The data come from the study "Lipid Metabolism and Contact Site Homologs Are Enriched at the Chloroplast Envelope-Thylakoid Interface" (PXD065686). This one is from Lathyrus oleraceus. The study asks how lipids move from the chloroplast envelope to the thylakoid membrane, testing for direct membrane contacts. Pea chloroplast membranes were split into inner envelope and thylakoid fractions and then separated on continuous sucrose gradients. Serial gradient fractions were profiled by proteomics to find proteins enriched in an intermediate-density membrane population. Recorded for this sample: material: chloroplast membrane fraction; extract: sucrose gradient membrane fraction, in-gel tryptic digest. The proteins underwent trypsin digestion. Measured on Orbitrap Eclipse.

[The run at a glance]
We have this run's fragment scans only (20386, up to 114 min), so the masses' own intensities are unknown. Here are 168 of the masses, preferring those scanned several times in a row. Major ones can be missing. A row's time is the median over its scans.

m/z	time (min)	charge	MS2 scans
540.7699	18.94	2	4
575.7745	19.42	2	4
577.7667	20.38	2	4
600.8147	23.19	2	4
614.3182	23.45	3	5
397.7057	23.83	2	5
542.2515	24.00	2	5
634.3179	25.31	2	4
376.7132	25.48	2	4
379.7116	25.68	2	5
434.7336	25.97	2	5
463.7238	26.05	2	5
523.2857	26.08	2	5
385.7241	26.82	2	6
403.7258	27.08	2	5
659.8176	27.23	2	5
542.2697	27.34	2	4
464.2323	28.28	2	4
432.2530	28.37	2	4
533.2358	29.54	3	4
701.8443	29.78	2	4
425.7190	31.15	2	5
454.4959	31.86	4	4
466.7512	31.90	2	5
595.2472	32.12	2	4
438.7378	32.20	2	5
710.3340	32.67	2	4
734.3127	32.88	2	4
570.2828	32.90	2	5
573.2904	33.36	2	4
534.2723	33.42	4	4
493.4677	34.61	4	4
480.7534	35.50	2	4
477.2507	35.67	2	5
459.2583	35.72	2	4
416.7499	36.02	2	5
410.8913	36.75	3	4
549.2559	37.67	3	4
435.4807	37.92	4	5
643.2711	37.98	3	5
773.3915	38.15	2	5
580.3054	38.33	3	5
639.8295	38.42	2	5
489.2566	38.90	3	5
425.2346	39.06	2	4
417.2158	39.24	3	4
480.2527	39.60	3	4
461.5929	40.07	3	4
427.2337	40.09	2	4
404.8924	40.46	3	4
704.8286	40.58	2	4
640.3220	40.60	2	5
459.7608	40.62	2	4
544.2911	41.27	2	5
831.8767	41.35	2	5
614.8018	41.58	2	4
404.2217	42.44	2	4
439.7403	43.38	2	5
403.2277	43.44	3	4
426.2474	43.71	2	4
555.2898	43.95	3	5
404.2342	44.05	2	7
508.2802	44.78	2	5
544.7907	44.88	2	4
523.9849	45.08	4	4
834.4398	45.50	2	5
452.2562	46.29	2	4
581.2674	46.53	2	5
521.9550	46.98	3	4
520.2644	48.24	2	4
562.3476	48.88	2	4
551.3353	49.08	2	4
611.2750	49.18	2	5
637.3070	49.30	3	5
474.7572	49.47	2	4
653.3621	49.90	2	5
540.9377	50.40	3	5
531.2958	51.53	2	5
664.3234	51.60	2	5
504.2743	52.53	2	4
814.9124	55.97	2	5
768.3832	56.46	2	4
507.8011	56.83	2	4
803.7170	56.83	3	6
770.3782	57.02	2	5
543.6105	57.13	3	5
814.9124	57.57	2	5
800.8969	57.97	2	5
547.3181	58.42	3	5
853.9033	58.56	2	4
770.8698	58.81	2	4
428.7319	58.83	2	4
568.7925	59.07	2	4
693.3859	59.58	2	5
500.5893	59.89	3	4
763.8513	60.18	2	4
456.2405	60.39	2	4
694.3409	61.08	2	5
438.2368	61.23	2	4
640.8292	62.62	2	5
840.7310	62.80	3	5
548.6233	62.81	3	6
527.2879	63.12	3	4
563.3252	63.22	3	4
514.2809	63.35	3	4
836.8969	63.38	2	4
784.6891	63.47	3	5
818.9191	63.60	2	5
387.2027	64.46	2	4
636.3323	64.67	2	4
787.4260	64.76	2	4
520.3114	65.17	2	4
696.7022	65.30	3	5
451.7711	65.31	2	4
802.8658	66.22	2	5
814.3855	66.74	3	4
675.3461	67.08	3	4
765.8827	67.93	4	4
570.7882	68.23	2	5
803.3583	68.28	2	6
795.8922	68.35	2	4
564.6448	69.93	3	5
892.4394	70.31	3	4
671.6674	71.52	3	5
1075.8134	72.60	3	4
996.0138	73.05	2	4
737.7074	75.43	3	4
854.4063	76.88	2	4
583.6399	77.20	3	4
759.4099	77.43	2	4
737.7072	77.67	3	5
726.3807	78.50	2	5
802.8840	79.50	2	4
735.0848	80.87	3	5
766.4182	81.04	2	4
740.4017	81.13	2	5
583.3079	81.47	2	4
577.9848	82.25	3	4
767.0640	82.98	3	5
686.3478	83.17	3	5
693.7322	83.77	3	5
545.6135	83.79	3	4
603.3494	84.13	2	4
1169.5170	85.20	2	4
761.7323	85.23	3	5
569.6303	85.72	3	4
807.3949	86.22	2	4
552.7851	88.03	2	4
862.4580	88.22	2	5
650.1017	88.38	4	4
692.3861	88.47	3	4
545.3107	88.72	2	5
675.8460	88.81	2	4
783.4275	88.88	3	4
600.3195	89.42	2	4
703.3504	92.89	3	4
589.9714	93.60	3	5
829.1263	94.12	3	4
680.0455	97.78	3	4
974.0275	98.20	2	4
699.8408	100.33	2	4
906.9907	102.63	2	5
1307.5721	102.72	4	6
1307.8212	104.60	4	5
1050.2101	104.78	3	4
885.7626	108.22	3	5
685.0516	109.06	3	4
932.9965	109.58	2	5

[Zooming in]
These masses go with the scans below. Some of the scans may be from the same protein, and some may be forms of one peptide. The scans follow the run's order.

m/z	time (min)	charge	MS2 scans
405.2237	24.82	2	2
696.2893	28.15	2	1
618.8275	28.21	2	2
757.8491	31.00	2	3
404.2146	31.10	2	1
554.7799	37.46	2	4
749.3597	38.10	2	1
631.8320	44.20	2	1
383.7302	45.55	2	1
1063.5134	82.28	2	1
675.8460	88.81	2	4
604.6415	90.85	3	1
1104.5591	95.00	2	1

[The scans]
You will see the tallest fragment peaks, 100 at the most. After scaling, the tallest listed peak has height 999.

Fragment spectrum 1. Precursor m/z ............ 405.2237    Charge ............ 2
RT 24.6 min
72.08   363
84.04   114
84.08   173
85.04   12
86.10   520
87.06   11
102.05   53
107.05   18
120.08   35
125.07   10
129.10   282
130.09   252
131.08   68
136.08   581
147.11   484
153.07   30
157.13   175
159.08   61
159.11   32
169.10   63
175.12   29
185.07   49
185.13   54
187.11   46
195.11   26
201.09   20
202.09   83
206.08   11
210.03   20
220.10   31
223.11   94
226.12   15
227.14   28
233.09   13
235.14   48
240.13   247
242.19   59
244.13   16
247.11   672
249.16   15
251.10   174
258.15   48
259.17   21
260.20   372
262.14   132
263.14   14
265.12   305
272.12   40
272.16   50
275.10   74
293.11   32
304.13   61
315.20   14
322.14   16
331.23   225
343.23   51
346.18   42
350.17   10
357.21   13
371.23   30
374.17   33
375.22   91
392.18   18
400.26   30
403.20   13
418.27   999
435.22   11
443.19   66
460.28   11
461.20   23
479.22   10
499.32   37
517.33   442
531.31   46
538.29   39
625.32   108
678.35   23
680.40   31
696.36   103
Fragment ions: {"y1 +K": 147.11, "y2 +L": 260.20, "y3 +A": 331.23, "y4 +S": 418.27, "y5 +V": 517.33, "y5++": 259.17, "y6 +Y": 680.40, "b2 +EY": 293.11, "b3 +V": 392.18, "b4 +S": 479.22, "y1-H2O": 129.10, "y1-NH3": 130.09, "y2-H2O": 242.19, "y4-H2O": 400.26, "y5-H2O": 499.32, "b2-H2O": 275.10, "b3-H2O": 374.17, "b4-H2O": 461.20, "a1": 102.05, "a2": 265.12, "int(SA-CO)": 131.08, "int(AL-CO)": 157.13, "int(SA)": 159.08, "int(VS-CO)": 159.11, "int(VS-H2O)": 169.10, "int(AL)": 185.13, "int(VS)": 187.11, "int(YV-CO)": 235.14, "int(VSA-H2O)": 240.13, "int(VSA)": 258.15, "int(YV)": 263.14, "int(SAL)": 272.16, "int(YVS)": 350.17, "int(VSAL)": 371.23, "imm(V)": 72.08, "imm(E-H2O)": 84.04, "imm(K-NH3)": 84.08, "imm(L/I)": 86.10, "imm(Y)": 136.08}
Leading candidate: EYVSALK (99%)

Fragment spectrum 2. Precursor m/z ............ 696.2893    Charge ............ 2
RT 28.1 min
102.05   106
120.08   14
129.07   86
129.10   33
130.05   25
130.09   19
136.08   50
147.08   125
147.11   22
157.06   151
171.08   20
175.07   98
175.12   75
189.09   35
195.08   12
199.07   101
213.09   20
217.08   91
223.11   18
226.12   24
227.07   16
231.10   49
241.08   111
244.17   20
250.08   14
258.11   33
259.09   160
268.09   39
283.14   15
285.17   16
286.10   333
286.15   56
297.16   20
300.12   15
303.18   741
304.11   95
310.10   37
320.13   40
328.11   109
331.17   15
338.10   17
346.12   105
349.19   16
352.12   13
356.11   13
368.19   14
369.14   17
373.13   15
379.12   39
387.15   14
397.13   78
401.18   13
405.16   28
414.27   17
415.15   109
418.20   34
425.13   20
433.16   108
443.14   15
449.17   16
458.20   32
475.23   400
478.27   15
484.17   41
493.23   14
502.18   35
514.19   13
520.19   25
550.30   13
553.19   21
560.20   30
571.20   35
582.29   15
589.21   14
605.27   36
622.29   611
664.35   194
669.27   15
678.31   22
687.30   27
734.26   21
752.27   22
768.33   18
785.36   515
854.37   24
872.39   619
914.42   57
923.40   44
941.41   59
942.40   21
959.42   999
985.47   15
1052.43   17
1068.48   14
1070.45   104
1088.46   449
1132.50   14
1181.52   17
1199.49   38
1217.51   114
Fragment ions: {"y1 +R": 175.12, "y2 +Q": 303.18, "y3 +D": 418.20, "y4 +G": 475.23, "y5 +F": 622.29, "y6 +Y": 785.36, "y7 +S": 872.39, "y8 +S": 959.42, "y9 +E": 1088.46, "y10 +E": 1217.51, "b2 +SS": 175.07, "b3 +E": 304.11, "b4 +E": 433.16, "b5 +S": 520.19, "y2-H2O": 285.17, "y2-NH3": 286.15, "y3-NH3": 401.18, "y4-NH3": 458.20, "y5-NH3": 605.27, "y6-NH3": 768.33, "y7-H2O": 854.37, "y8-H2O": 941.41, "y8-NH3": 942.40, "y9-H2O": 1070.45, "y10-H2O": 1199.49, "b2-H2O": 157.06, "b3-H2O": 286.10, "b4-H2O": 415.15, "b5-H2O": 502.18, "b6-H2O": 589.21, "b7-H2O": 752.27, "a2": 147.08, "a4": 405.16, "int(SE-CO)": 189.09, "int(SE-H2O)": 199.07, "int(SE)": 217.08, "int(EE-CO)": 231.10, "int(EE-H2O)": 241.08, "int(EE)": 259.09, "int(FGD)": 320.13, "int(SEE-H2O)": 328.11, "int(SEE)": 346.12, "imm(E)": 102.05, "imm(F)": 120.08, "imm(Y)": 136.08}
Leading candidate: SSEESSYFGDQR (99%)

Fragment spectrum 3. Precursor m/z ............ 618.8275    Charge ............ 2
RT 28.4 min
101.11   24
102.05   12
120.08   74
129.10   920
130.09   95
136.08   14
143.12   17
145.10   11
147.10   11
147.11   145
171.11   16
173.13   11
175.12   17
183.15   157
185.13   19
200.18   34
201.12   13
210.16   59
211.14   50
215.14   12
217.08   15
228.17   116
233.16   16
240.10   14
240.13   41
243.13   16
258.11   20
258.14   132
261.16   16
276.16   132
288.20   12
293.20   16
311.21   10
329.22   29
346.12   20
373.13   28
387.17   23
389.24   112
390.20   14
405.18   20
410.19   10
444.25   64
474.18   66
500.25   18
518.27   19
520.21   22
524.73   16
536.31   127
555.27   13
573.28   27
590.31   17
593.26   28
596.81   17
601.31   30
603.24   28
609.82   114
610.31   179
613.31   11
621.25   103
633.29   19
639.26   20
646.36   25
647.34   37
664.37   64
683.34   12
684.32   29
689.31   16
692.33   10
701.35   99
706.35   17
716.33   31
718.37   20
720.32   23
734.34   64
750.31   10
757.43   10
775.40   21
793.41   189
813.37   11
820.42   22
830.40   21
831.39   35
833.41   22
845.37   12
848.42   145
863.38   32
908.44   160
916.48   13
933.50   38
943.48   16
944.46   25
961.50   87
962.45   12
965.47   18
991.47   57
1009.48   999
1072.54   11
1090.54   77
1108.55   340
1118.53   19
Fragment ions: {"y1 +K": 147.11, "y2 +E": 276.16, "y3 +L": 389.24, "y4 +F": 536.31, "y5 +Q": 664.37, "y6 +E": 793.41, "y7 +D": 908.44, "y8 +T": 1009.48, "y9 +V": 1108.55, "b2 +KV": 228.17, "b3 +T": 329.22, "b4 +D": 444.25, "b6 +EQ": 701.35, "b7 +F": 848.42, "b8 +L": 961.50, "b9 +E": 1090.54, "y1-H2O": 129.10, "y1-NH3": 130.09, "y2-H2O": 258.14, "y5-H2O": 646.36, "y5-NH3": 647.34, "y6-H2O": 775.40, "y8-H2O": 991.47, "b2-H2O": 210.16, "b2-NH3": 211.14, "b3-H2O": 311.21, "b6-H2O": 683.34, "b6-NH3": 684.32, "b7-H2O": 830.40, "b7-NH3": 831.39, "b8-H2O": 943.48, "b9-H2O": 1072.54, "a1": 101.11, "a2": 200.18, "a7": 820.42, "a8": 933.50, "parent-H2O++": 609.82, "parent-NH3++": 610.31, "int(VT-CO)": 173.13, "int(VT)": 201.12, "int(LE-CO)": 215.14, "int(TD)": 217.08, "int(FL-CO)": 233.16, "int(EQ-H2O)": 240.10, "int(LE)": 243.13, "int(EQ)": 258.11, "int(FL)": 261.16, "int(TDE)": 346.12, "int(DEQ)": 373.13, "int(EQF-H2O)": 387.17, "int(FLE)": 390.20, "int(EQF)": 405.18, "int(TDEQ)": 474.18, "int(DEQF)": 520.21, "imm(E)": 102.05, "imm(F)": 120.08}
Leading candidate: KVTDEQFLEK (99%)

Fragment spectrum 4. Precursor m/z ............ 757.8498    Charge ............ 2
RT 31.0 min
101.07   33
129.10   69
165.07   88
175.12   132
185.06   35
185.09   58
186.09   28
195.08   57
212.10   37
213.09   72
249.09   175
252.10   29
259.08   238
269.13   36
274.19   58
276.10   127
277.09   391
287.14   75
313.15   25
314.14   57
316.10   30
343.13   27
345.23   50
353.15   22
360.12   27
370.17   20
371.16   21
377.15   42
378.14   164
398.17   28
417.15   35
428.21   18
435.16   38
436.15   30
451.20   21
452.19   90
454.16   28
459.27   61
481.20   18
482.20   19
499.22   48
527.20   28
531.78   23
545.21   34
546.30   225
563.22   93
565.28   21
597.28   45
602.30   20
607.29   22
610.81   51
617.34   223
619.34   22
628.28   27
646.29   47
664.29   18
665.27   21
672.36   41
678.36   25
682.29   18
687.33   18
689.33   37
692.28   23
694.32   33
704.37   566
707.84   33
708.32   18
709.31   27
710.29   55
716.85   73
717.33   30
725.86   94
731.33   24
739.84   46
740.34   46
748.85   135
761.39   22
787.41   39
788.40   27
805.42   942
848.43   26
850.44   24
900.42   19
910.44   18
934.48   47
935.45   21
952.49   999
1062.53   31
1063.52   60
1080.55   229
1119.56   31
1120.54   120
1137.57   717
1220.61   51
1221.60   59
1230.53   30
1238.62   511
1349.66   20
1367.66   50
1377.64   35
Fragment ions: {"y1 +R": 175.12, "y2 +V": 274.19, "y3 +A": 345.23, "y4 +N": 459.27, "y5 +S": 546.30, "y6 +A": 617.34, "y7 +S": 704.37, "y8 +T": 805.42, "y9 +F": 952.49, "y10 +Q": 1080.55, "y11 +G": 1137.57, "y12 +T": 1238.62, "y13 +Q(+0.98)": 1367.66, "b2 +M(+15.99)Q(+0.98)": 277.09, "b3 +T": 378.14, "b4 +G": 435.16, "b5 +Q": 563.22, "b6 +F": 710.29, "y8-H2O": 787.41, "y8-NH3": 788.40, "y9-H2O": 934.48, "y10-NH3": 1063.52, "y10-H2O++": 531.78, "y11-H2O": 1119.56, "y11-NH3": 1120.54, "y12-H2O": 1220.61, "y12-NH3": 1221.60, "y12-H2O++": 610.81, "y13-H2O": 1349.66, "b2-CH4SO": 213.09, "b2-H2O": 259.08, "b3-CH4SO": 314.14, "b3-H2O": 360.12, "b4-CH4SO": 371.16, "b4-H2O": 417.15, "b5-CH4SO": 499.22, "b5-H2O": 545.21, "b6-CH4SO": 646.29, "b6-H2O": 692.28, "a2": 249.09, "a6": 682.29, "parent-CH4SO++": 725.86, "parent-H2O++": 748.85, "int(GQ)": 186.09, "int(TGQ-H2O)": 269.13, "int(TGQ)": 287.14, "imm(Q)": 101.07}
Leading candidate: M(+15.99)Q(+0.98)TGQFTSASNAVR (99%)

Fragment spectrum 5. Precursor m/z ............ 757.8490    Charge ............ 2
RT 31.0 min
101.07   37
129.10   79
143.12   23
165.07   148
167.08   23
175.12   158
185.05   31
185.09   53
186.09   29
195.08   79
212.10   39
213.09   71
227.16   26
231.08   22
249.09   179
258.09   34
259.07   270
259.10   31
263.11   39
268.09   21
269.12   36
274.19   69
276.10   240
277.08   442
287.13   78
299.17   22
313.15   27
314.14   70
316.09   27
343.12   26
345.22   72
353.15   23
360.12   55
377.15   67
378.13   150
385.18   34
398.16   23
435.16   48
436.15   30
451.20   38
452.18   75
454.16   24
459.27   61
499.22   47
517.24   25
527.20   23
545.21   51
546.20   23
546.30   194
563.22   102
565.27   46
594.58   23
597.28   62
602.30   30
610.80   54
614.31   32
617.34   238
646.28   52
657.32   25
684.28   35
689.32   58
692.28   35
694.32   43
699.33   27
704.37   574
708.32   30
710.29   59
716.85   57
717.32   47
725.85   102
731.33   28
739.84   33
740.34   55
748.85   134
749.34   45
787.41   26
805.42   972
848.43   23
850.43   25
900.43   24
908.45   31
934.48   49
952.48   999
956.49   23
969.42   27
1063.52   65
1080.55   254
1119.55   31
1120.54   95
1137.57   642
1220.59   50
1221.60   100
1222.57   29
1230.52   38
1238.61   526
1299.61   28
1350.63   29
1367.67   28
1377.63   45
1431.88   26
Same precursor as scan 4 and at about the same time. The peaks in common include that scan's y6, y7, y8, y9, y10, y11, y12 and y13.
Fragment ions: {"y1 +R": 175.12, "y2 +V": 274.19, "y3 +A": 345.22, "y4 +N": 459.27, "y5 +S": 546.30, "y6 +A": 617.34, "y7 +S": 704.37, "y8 +T": 805.42, "y9 +F": 952.48, "y10 +Q": 1080.55, "y11 +G": 1137.57, "y12 +T": 1238.61, "y13 +Q(+0.98)": 1367.67, "b2 +M(+15.99)Q(+0.98)": 277.08, "b3 +T": 378.13, "b4 +G": 435.16, "b5 +Q": 563.22, "b6 +F": 710.29, "y8-H2O": 787.41, "y9-H2O": 934.48, "y10-NH3": 1063.52, "y11-H2O": 1119.55, "y11-NH3": 1120.54, "y12-NH3": 1221.60, "y12-H2O++": 610.80, "y13-NH3": 1350.63, "b2-CH4SO": 213.09, "b2-H2O": 259.07, "b3-CH4SO": 314.14, "b3-H2O": 360.12, "b5-CH4SO": 499.22, "b5-H2O": 545.21, "b6-CH4SO": 646.28, "b6-H2O": 692.28, "a2": 249.09, "parent-CH4SO++": 725.85, "parent-H2O++": 748.85, "parent-NH3++": 749.34, "int(GQ)": 186.09, "int(TGQ-H2O)": 269.12, "int(TGQ)": 287.13, "imm(Q)": 101.07}
Leading candidate: M(+15.99)Q(+0.98)TGQFTSASNAVR (98%)

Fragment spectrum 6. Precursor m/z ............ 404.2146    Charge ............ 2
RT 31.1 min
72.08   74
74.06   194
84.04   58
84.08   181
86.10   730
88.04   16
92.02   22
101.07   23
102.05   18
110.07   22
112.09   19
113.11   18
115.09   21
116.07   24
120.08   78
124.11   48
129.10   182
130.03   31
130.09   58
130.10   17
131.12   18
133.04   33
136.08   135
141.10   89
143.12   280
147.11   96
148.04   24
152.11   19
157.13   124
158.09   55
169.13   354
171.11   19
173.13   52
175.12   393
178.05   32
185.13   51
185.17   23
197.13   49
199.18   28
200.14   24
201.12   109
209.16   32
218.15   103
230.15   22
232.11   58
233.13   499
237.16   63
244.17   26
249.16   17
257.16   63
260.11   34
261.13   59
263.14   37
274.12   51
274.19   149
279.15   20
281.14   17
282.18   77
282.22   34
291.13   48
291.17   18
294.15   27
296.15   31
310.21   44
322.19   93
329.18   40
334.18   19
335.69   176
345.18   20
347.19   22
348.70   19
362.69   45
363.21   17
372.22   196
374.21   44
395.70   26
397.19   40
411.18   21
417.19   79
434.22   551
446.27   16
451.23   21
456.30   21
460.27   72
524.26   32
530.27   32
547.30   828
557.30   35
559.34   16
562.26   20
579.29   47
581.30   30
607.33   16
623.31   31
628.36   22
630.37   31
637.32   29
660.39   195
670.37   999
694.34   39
Fragment ions: {"y1 +R": 175.12, "y4 +AMG": 434.22, "y5++ +M(+15.99)": 291.13, "y6 +L": 694.34, "b3 +ILM(+15.99)": 374.21, "y1-NH3": 158.09, "y4-NH3": 417.19, "b2-H2O": 209.16, "b3-CH4SO": 310.21, "a2": 199.18, "parent-CH4SO++": 372.22, "parent-NH3++": 395.70, "int(AMG)": 260.11, "imm(L/I)": 86.10, "imm(R-NH3)": 112.09}
Leading candidate: ILM(+15.99)AMGR (40%) or TASLC(+57.02)VR picked at isotope +1 (15%)

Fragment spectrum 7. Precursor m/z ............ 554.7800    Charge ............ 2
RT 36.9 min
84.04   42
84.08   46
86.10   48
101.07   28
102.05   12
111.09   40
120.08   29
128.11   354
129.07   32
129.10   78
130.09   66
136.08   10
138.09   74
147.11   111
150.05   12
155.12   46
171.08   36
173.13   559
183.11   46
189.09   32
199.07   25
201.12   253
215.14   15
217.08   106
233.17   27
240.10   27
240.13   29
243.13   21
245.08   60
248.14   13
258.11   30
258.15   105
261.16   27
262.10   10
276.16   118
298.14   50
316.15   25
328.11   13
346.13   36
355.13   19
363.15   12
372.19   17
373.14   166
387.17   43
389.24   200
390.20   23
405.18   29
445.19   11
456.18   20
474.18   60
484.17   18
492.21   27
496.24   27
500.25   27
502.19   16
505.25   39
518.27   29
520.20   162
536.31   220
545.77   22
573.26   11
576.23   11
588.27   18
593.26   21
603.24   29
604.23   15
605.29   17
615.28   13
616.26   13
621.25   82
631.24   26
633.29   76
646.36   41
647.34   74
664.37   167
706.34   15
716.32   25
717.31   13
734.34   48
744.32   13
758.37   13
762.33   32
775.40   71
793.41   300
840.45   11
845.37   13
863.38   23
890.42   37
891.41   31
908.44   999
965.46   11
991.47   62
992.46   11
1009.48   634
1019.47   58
Against scan 3, the neutral mass is about 128.10 Da lighter. Shared peaks include that scan's y1, y2, y3, y4, y5, y6, y7 and y8. Moved by the same mass: scan 3's b3 to 201.12 (b2 here), b4 to 316.15 (b3 here), b6 to 573.26 (b5 here).
Fragment ions: {"y1 +K": 147.11, "y2 +E": 276.16, "y3 +L": 389.24, "y4 +F": 536.31, "y5 +Q": 664.37, "y6 +E": 793.41, "y7 +D": 908.44, "y8 +T": 1009.48, "y8++": 505.25, "b2 +VT": 201.12, "b3 +D": 316.15, "b4 +E": 445.19, "b5 +Q": 573.26, "y1-H2O": 129.10, "y1-NH3": 130.09, "y2-H2O": 258.15, "y5-H2O": 646.36, "y5-NH3": 647.34, "y6-H2O": 775.40, "y7-H2O": 890.42, "y7-NH3": 891.41, "y8-H2O": 991.47, "y8-NH3": 992.46, "y8-H2O++": 496.24, "b2-H2O": 183.11, "b3-H2O": 298.14, "a2": 173.13, "parent-H2O++": 545.77, "int(TD-CO)": 189.09, "int(TD-H2O)": 199.07, "int(LE-CO)": 215.14, "int(TD)": 217.08, "int(FL-CO)": 233.17, "int(EQ-H2O)": 240.10, "int(LE)": 243.13, "int(DE)": 245.08, "int(EQ)": 258.11, "int(FL)": 261.16, "int(TDE-H2O)": 328.11, "int(TDE)": 346.13, "int(DEQ-H2O)": 355.13, "int(FLE-H2O)": 372.19, "int(DEQ)": 373.14, "int(EQF-H2O)": 387.17, "int(FLE)": 390.20, "int(EQF)": 405.18, "int(TDEQ)": 474.18, "int(EQFL)": 518.27, "int(DEQF)": 520.20, "imm(E-H2O)": 84.04, "imm(K-NH3)": 84.08, "imm(L/I)": 86.10, "imm(Q)": 101.07, "imm(E)": 102.05, "imm(F)": 120.08}
Leading candidate: VTDEQFLEK (99%)

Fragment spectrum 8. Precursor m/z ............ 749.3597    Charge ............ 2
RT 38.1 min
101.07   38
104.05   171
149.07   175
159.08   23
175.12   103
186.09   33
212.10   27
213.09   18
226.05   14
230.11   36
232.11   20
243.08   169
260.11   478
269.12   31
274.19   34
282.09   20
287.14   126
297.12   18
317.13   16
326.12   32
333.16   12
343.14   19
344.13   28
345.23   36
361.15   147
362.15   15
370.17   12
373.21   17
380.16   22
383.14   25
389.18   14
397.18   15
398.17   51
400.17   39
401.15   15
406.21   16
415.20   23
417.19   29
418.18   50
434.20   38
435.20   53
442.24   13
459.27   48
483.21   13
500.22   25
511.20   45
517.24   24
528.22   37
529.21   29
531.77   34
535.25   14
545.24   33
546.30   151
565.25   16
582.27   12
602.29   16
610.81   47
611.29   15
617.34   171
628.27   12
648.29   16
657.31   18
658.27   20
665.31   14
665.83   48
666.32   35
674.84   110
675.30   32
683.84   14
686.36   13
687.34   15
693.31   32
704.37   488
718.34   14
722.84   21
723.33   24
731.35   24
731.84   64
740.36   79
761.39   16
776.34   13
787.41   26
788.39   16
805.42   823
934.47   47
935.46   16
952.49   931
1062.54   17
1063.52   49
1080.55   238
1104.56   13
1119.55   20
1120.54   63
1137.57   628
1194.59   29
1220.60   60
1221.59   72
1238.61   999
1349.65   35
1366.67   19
Relative to scan 5, this peptide measures about 16.98 Da lighter. Shared peaks include that scan's y5, y6, y7, y8, y9, y10, y11 and y12. Shifted by that mass: scan 5's b2 to 260.11, b3 to 361.15, b4 to 418.18, b6 to 693.31.
Fragment ions: {"y1 +R": 175.12, "y2 +V": 274.19, "y3 +A": 345.23, "y4 +N": 459.27, "y5 +S": 546.30, "y6 +A": 617.34, "y7 +S": 704.37, "y8 +T": 805.42, "y9 +F": 952.49, "y10 +Q": 1080.55, "y11 +G": 1137.57, "y12 +T": 1238.61, "y13 +Q": 1366.67, "y13++": 683.84, "b2 +MQ": 260.11, "b3 +T": 361.15, "b4 +G": 418.18, "b6 +QF": 693.31, "y4-NH3": 442.24, "y7-H2O": 686.36, "y7-NH3": 687.34, "y8-H2O": 787.41, "y8-NH3": 788.39, "y9-H2O": 934.47, "y9-NH3": 935.46, "y10-H2O": 1062.54, "y10-NH3": 1063.52, "y10-H2O++": 531.77, "y11-H2O": 1119.55, "y11-NH3": 1120.54, "y12-H2O": 1220.60, "y12-NH3": 1221.59, "y12-H2O++": 610.81, "y12-NH3++": 611.29, "y13-NH3": 1349.65, "y13-H2O++": 674.84, "b2-NH3": 243.08, "b3-H2O": 343.14, "b3-NH3": 344.13, "b4-H2O": 400.17, "b4-NH3": 401.15, "b5-H2O": 528.22, "b5-NH3": 529.21, "b7-H2O": 776.34, "a2": 232.11, "a3": 333.16, "a6": 665.31, "parent-H2O++": 740.36, "int(TG)": 159.08, "int(GQ)": 186.09, "int(QT-H2O)": 212.10, "int(QT)": 230.11, "int(QTG-H2O)": 269.12, "int(QTG)": 287.14, "int(QTGQ)": 415.20, "int(TGQF)": 434.20, "imm(Q)": 101.07, "imm(M)": 104.05}
Leading candidate: MQTGQFTSASNAVR (99%)

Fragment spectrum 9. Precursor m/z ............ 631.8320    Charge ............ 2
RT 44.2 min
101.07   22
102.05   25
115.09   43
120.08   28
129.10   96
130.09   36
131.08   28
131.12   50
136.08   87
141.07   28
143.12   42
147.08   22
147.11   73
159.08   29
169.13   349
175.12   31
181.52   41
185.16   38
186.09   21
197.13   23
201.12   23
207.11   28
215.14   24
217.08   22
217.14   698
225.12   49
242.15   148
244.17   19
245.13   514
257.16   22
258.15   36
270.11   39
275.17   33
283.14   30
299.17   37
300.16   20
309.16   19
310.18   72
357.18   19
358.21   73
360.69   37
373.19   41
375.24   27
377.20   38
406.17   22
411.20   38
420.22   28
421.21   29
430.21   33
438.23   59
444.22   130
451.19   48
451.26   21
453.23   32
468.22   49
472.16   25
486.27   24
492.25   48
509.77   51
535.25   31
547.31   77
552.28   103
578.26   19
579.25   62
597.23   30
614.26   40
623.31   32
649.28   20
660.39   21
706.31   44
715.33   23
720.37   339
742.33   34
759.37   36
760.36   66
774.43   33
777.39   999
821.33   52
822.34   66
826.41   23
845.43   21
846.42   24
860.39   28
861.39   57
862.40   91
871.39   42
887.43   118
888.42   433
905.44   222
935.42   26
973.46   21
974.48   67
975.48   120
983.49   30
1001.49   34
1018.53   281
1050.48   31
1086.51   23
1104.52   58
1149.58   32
Fragment ions: {"y1 +K": 147.11, "y2 +Y": 310.18, "y3 +Q": 438.23, "y4 +N": 552.28, "y5 +A": 623.31, "y6 +P": 720.37, "y6++": 360.69, "y7 +G": 777.39, "y8 +Q": 905.44, "y8++": 453.23, "y9 +I": 1018.53, "y9++": 509.77, "y10 +M": 1149.58, "b2 +LM": 245.13, "b3 +I": 358.21, "b4 +Q": 486.27, "y1-H2O": 129.10, "y1-NH3": 130.09, "y3-H2O": 420.22, "y3-NH3": 421.21, "y4-NH3": 535.25, "y7-NH3": 760.36, "y8-NH3": 888.42, "y9-NH3": 1001.49, "a2": 217.14, "int(QG)": 186.09, "int(IQ)": 242.15, "int(QGP)": 283.14, "int(IQG)": 299.17, "int(MIQ)": 373.19, "int(NQY)": 406.17, "int(PANQ)": 411.20, "int(MIQG)": 430.21, "imm(Q)": 101.07, "imm(Y)": 136.08}
Leading candidate: LMIQGPANQYK (99%)

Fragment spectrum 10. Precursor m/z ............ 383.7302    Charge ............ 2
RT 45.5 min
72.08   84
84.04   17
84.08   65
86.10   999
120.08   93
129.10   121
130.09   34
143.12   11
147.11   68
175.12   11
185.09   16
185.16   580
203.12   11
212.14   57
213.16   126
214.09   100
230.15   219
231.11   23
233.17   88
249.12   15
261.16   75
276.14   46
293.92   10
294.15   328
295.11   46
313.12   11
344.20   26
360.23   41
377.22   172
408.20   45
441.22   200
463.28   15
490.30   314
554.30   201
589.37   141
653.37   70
Fragment ions: no ion series assigned
Leading candidate: unassigned

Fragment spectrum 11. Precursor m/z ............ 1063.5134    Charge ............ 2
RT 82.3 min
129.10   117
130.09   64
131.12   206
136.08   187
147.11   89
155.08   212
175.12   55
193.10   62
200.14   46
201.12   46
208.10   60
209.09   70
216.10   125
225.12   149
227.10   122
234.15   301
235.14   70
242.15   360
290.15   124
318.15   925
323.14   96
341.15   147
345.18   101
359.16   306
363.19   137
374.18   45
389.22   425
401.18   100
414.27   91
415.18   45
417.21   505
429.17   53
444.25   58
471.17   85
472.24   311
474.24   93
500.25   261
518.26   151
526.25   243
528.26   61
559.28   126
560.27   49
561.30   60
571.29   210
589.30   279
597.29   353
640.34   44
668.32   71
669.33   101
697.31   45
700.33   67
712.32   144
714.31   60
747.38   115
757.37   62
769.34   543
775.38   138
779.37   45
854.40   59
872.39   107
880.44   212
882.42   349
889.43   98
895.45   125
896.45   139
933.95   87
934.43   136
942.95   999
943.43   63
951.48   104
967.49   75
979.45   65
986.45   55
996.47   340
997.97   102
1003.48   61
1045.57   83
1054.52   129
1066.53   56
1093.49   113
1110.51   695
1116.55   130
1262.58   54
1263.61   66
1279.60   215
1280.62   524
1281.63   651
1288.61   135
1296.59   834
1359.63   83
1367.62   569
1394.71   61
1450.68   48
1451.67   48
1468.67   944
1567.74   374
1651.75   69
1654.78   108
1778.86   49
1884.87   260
Fragment ions: {"y1 +K": 147.11, "y2 +S": 234.15, "y3 +E": 363.19, "y4 +Y": 526.25, "y5 +A": 597.29, "y6 +D": 712.32, "y7 +G": 769.34, "y8 +L": 882.42, "y9 +N": 996.47, "y10 +N": 1110.51, "y11 +W": 1296.59, "y12 +A": 1367.62, "y13 +T": 1468.67, "y14 +V": 1567.74, "y17 +PGY": 1884.87, "y17++": 942.95, "b2 +IQ": 242.15, "y1-H2O": 129.10, "y1-NH3": 130.09, "y3-H2O": 345.18, "y9-NH3": 979.45, "y10-NH3": 1093.49, "y14-H2O++": 775.38, "y17-H2O++": 933.95, "y17-NH3++": 934.43, "y18-H2O++": 997.97, "b2-NH3": 225.12, "b6-H2O": 640.34, "parent-H2O++": 1054.52, "int(PG)": 155.08, "int(VT)": 201.12, "int(PGY)": 318.15, "int(PGYV)": 417.21, "int(PGYVT)": 518.26, "int(WNNL)": 528.26, "int(PGYVTA)": 589.30, "imm(Y)": 136.08}
Leading candidate: IQPGYVTAWNNLGDAYESK (99%)

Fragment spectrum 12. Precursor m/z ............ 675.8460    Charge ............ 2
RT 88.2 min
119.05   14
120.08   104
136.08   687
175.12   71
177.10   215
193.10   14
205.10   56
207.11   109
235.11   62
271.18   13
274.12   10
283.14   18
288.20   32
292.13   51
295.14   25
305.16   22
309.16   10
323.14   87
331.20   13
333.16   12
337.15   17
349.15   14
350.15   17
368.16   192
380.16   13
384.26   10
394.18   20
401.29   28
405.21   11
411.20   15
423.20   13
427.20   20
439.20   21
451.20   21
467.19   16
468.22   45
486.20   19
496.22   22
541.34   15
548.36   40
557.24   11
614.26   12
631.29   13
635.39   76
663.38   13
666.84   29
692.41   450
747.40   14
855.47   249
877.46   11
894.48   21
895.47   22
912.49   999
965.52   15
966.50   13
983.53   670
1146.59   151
Fragment ions: {"y1 +R": 175.12, "y2 +L": 288.20, "y3 +L": 401.29, "y4 +F": 548.36, "y5 +S": 635.39, "y6 +G": 692.41, "y7 +Y": 855.47, "y8 +G": 912.49, "y9 +A": 983.53, "y10 +Y": 1146.59, "b2 +GF": 205.10, "b3 +Y": 368.16, "b4 +A": 439.20, "b5 +G": 496.22, "y2-NH3": 271.18, "y3-NH3": 384.26, "y8-H2O": 894.48, "y8-NH3": 895.47, "y9-H2O": 965.52, "y9-NH3": 966.50, "b3-H2O": 350.15, "a2": 177.10, "a4": 411.20, "a5": 468.22, "parent-H2O++": 666.84, "int(YA-CO)": 207.11, "int(YA)": 235.11, "int(YAG)": 292.13, "int(AGYG)": 349.15, "int(GSFL)": 405.21, "imm(F)": 120.08, "imm(Y)": 136.08}
Leading candidate: GFYAGYGSFLLR (99%)

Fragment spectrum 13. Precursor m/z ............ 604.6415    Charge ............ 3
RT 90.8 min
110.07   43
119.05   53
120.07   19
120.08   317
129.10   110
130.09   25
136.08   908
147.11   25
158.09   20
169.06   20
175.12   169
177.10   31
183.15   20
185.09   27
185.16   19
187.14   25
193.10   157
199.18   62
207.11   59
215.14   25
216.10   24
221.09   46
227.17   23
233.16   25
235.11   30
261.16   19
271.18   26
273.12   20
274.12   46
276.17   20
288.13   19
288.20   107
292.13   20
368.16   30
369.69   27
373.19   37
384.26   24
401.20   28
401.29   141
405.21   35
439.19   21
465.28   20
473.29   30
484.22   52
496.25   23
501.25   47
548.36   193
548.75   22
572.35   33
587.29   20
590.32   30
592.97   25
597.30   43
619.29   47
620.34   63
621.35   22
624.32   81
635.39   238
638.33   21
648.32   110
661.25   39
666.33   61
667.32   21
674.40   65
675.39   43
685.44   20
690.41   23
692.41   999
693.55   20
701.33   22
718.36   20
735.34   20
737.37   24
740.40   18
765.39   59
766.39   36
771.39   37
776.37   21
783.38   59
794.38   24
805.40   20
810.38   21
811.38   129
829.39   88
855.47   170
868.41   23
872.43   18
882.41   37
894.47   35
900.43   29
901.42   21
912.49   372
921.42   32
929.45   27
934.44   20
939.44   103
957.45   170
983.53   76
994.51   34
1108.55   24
Compared with scan 12, the neutral mass is about 461.23 Da heavier. The peaks in common include scan 12's y2, y3, y4, y5, y6, y7, y8 and y9. Moved by the same mass: that scan's b2 to 666.33 (b6 here), b3 to 829.39 (b7 here), b4 to 900.43 (b8 here), b5 to 957.45 (b9 here).
Fragment ions: {"y1 +R": 175.12, "y2 +L": 288.20, "y3 +L": 401.29, "y4 +F": 548.36, "y5 +S": 635.39, "y6 +G": 692.41, "y7 +Y": 855.47, "y8 +G": 912.49, "y9 +A": 983.53, "b6": 666.33, "b7 +Y": 829.39, "b8 +A": 900.43, "b9 +G": 957.45, "y1-NH3": 158.09, "y2-NH3": 271.18, "y3-NH3": 384.26, "y6-H2O": 674.40, "y11-H2O++": 638.33, "b2-H2O": 169.06, "b5-H2O": 501.25, "b6-H2O": 648.32, "b7-H2O": 811.38, "b8-H2O": 882.41, "b9-H2O": 939.44, "a8": 872.43, "a9": 929.45, "int(GY-CO)": 193.10, "int(LL-CO)": 199.18, "int(YA-CO)": 207.11, "int(GY)": 221.09, "int(LL)": 227.17, "int(FL-CO)": 233.16, "int(YA)": 235.11, "int(FL)": 261.16, "int(FK)": 276.17, "int(YAG)": 292.13, "int(GFY)": 368.16, "int(GSFL)": 405.21, "imm(F)": 120.08, "imm(Y)": 136.08}
Leading candidate: EGFKGFYAGYGSFLLR (99%)

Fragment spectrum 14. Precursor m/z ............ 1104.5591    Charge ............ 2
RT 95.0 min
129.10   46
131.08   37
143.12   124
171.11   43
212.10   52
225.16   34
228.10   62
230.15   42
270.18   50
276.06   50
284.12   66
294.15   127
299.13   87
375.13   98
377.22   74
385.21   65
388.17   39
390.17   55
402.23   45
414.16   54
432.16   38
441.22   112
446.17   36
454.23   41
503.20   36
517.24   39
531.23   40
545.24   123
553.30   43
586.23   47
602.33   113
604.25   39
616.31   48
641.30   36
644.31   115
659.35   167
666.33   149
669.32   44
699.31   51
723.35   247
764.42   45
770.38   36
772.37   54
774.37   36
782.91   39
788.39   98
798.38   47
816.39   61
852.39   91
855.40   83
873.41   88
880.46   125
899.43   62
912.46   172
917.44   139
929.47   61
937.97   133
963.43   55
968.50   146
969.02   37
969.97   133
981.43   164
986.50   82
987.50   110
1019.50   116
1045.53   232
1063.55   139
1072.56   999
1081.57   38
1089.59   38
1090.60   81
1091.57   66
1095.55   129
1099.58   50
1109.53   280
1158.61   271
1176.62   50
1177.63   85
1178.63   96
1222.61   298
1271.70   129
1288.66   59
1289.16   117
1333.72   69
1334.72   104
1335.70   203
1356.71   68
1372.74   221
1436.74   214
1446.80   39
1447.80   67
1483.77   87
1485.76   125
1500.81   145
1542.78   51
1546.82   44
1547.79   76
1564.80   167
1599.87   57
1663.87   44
Fragment ions: {"y2 +M(+15.99)K": 294.15, "y3 +F": 441.22, "y6 +PGA": 666.33, "y7 +G": 723.35, "y8 +E": 852.39, "y9 +E": 981.43, "y10 +K": 1109.53, "y11 +I": 1222.61, "y12 +I": 1335.70, "y13 +T": 1436.74, "y14 +Q": 1564.80, "y14++": 782.91, "y15 +V": 1663.87, "y16++ +C(+57.02)": 912.46, "y17++ +D": 969.97, "y18++ +V": 1019.50, "b2 +GI": 171.11, "b3 +V": 270.18, "b4 +D": 385.21, "b5 +C(+57.02)": 545.24, "b6 +V": 644.31, "b7 +Q": 772.37, "b8 +T": 873.41, "b9 +I": 986.50, "b10 +I": 1099.58, "b12 +KE": 1356.71, "b13 +E": 1485.76, "b14 +G": 1542.78, "y1-H2O": 129.10, "y2-CH4SO": 230.15, "y3-CH4SO": 377.22, "y6-CH4SO": 602.33, "y8-CH4SO": 788.39, "y9-CH4SO": 917.44, "y9-H2O": 963.43, "y10-CH4SO": 1045.53, "y11-CH4SO": 1158.61, "y12-CH4SO": 1271.70, "y12-H2O++": 659.35, "y13-CH4SO": 1372.74, "y14-CH4SO": 1500.81, "y14-NH3": 1547.79, "y15-CH4SO": 1599.87, "y16-CH4SO++": 880.46, "y17-CH4SO++": 937.97, "y18-CH4SO++": 987.50, "b8-H2O": 855.40, "b10-H2O": 1081.57, "a2": 143.12, "a5": 517.24, "a6": 616.31, "parent-CH4SO++": 1072.56, "parent-H2O++": 1095.55, "int(GPG)": 212.10, "int(DC(+57.02))": 276.06, "int(EGP)": 284.12, "int(VDC(+57.02))": 375.13}
Leading candidate: GIVDC(+57.02)VQTIIKEEGPGAFM(+15.99)K (99%)

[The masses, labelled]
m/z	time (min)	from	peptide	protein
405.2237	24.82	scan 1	EYVSALK	Tetratricopeptide repeat domain-containing protein pyg7 (A0A9D5A6Y0)
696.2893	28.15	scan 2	SSEESSYFGDQR	N-acetyltransferase domain-containing protein (A0A9D4ZYH3)
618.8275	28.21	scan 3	KVTDEQFLEK	Uncharacterized protein (A0A9D5A426)
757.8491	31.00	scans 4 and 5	M(+15.99)Q(+0.98)TGQFTSASNAVR	S-adenosylmethionine carrier 1 (A0A9D4ZUQ4)
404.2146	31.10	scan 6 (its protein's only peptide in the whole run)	ILM(+15.99)AMGR (only a guess)	Carnitine O-acetyltransferase mitochondrial (A0A9D5BH67), if the peptide is right (rests on one peptide)
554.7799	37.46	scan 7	VTDEQFLEK	Uncharacterized protein (A0A9D5A426)
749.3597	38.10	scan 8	MQTGQFTSASNAVR	S-adenosylmethionine carrier 1 (A0A9D4ZUQ4)
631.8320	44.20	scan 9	LMIQGPANQYK	S-adenosylmethionine carrier 1 (A0A9D4ZUQ4)
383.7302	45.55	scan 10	no label	-
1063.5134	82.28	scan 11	IQPGYVTAWNNLGDAYESK	Tetratricopeptide repeat domain-containing protein pyg7 (A0A9D5A6Y0)
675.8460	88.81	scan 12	GFYAGYGSFLLR	S-adenosylmethionine carrier 1 (A0A9D4ZUQ4)
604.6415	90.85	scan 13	EGFKGFYAGYGSFLLR	S-adenosylmethionine carrier 1 (A0A9D4ZUQ4)
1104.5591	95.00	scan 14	GIVDC(+57.02)VQTIIKEEGPGAFM(+15.99)K	S-adenosylmethionine carrier 1 (A0A9D4ZUQ4)

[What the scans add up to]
- Scans 1 and 11: 2 peptides of Tetratricopeptide repeat domain-containing protein pyg7 (KIW84_065046, A0A9D5A6Y0). These scans cover residues 256-274 and 276-282 of its 319 residues.
- Scans 3 and 7: 2 peptides of Uncharacterized protein (KIW84_061211, A0A9D5A426). These scans cover residues 259-268 of its 297 residues.
- Scans 4, 5, 8, 9, 12, 13 and 14: 5 peptides of S-adenosylmethionine carrier 1 (KIW84_071365, A0A9D4ZUQ4). These scans cover residues 158-171, 177-192 and 249-279 of its 324 residues.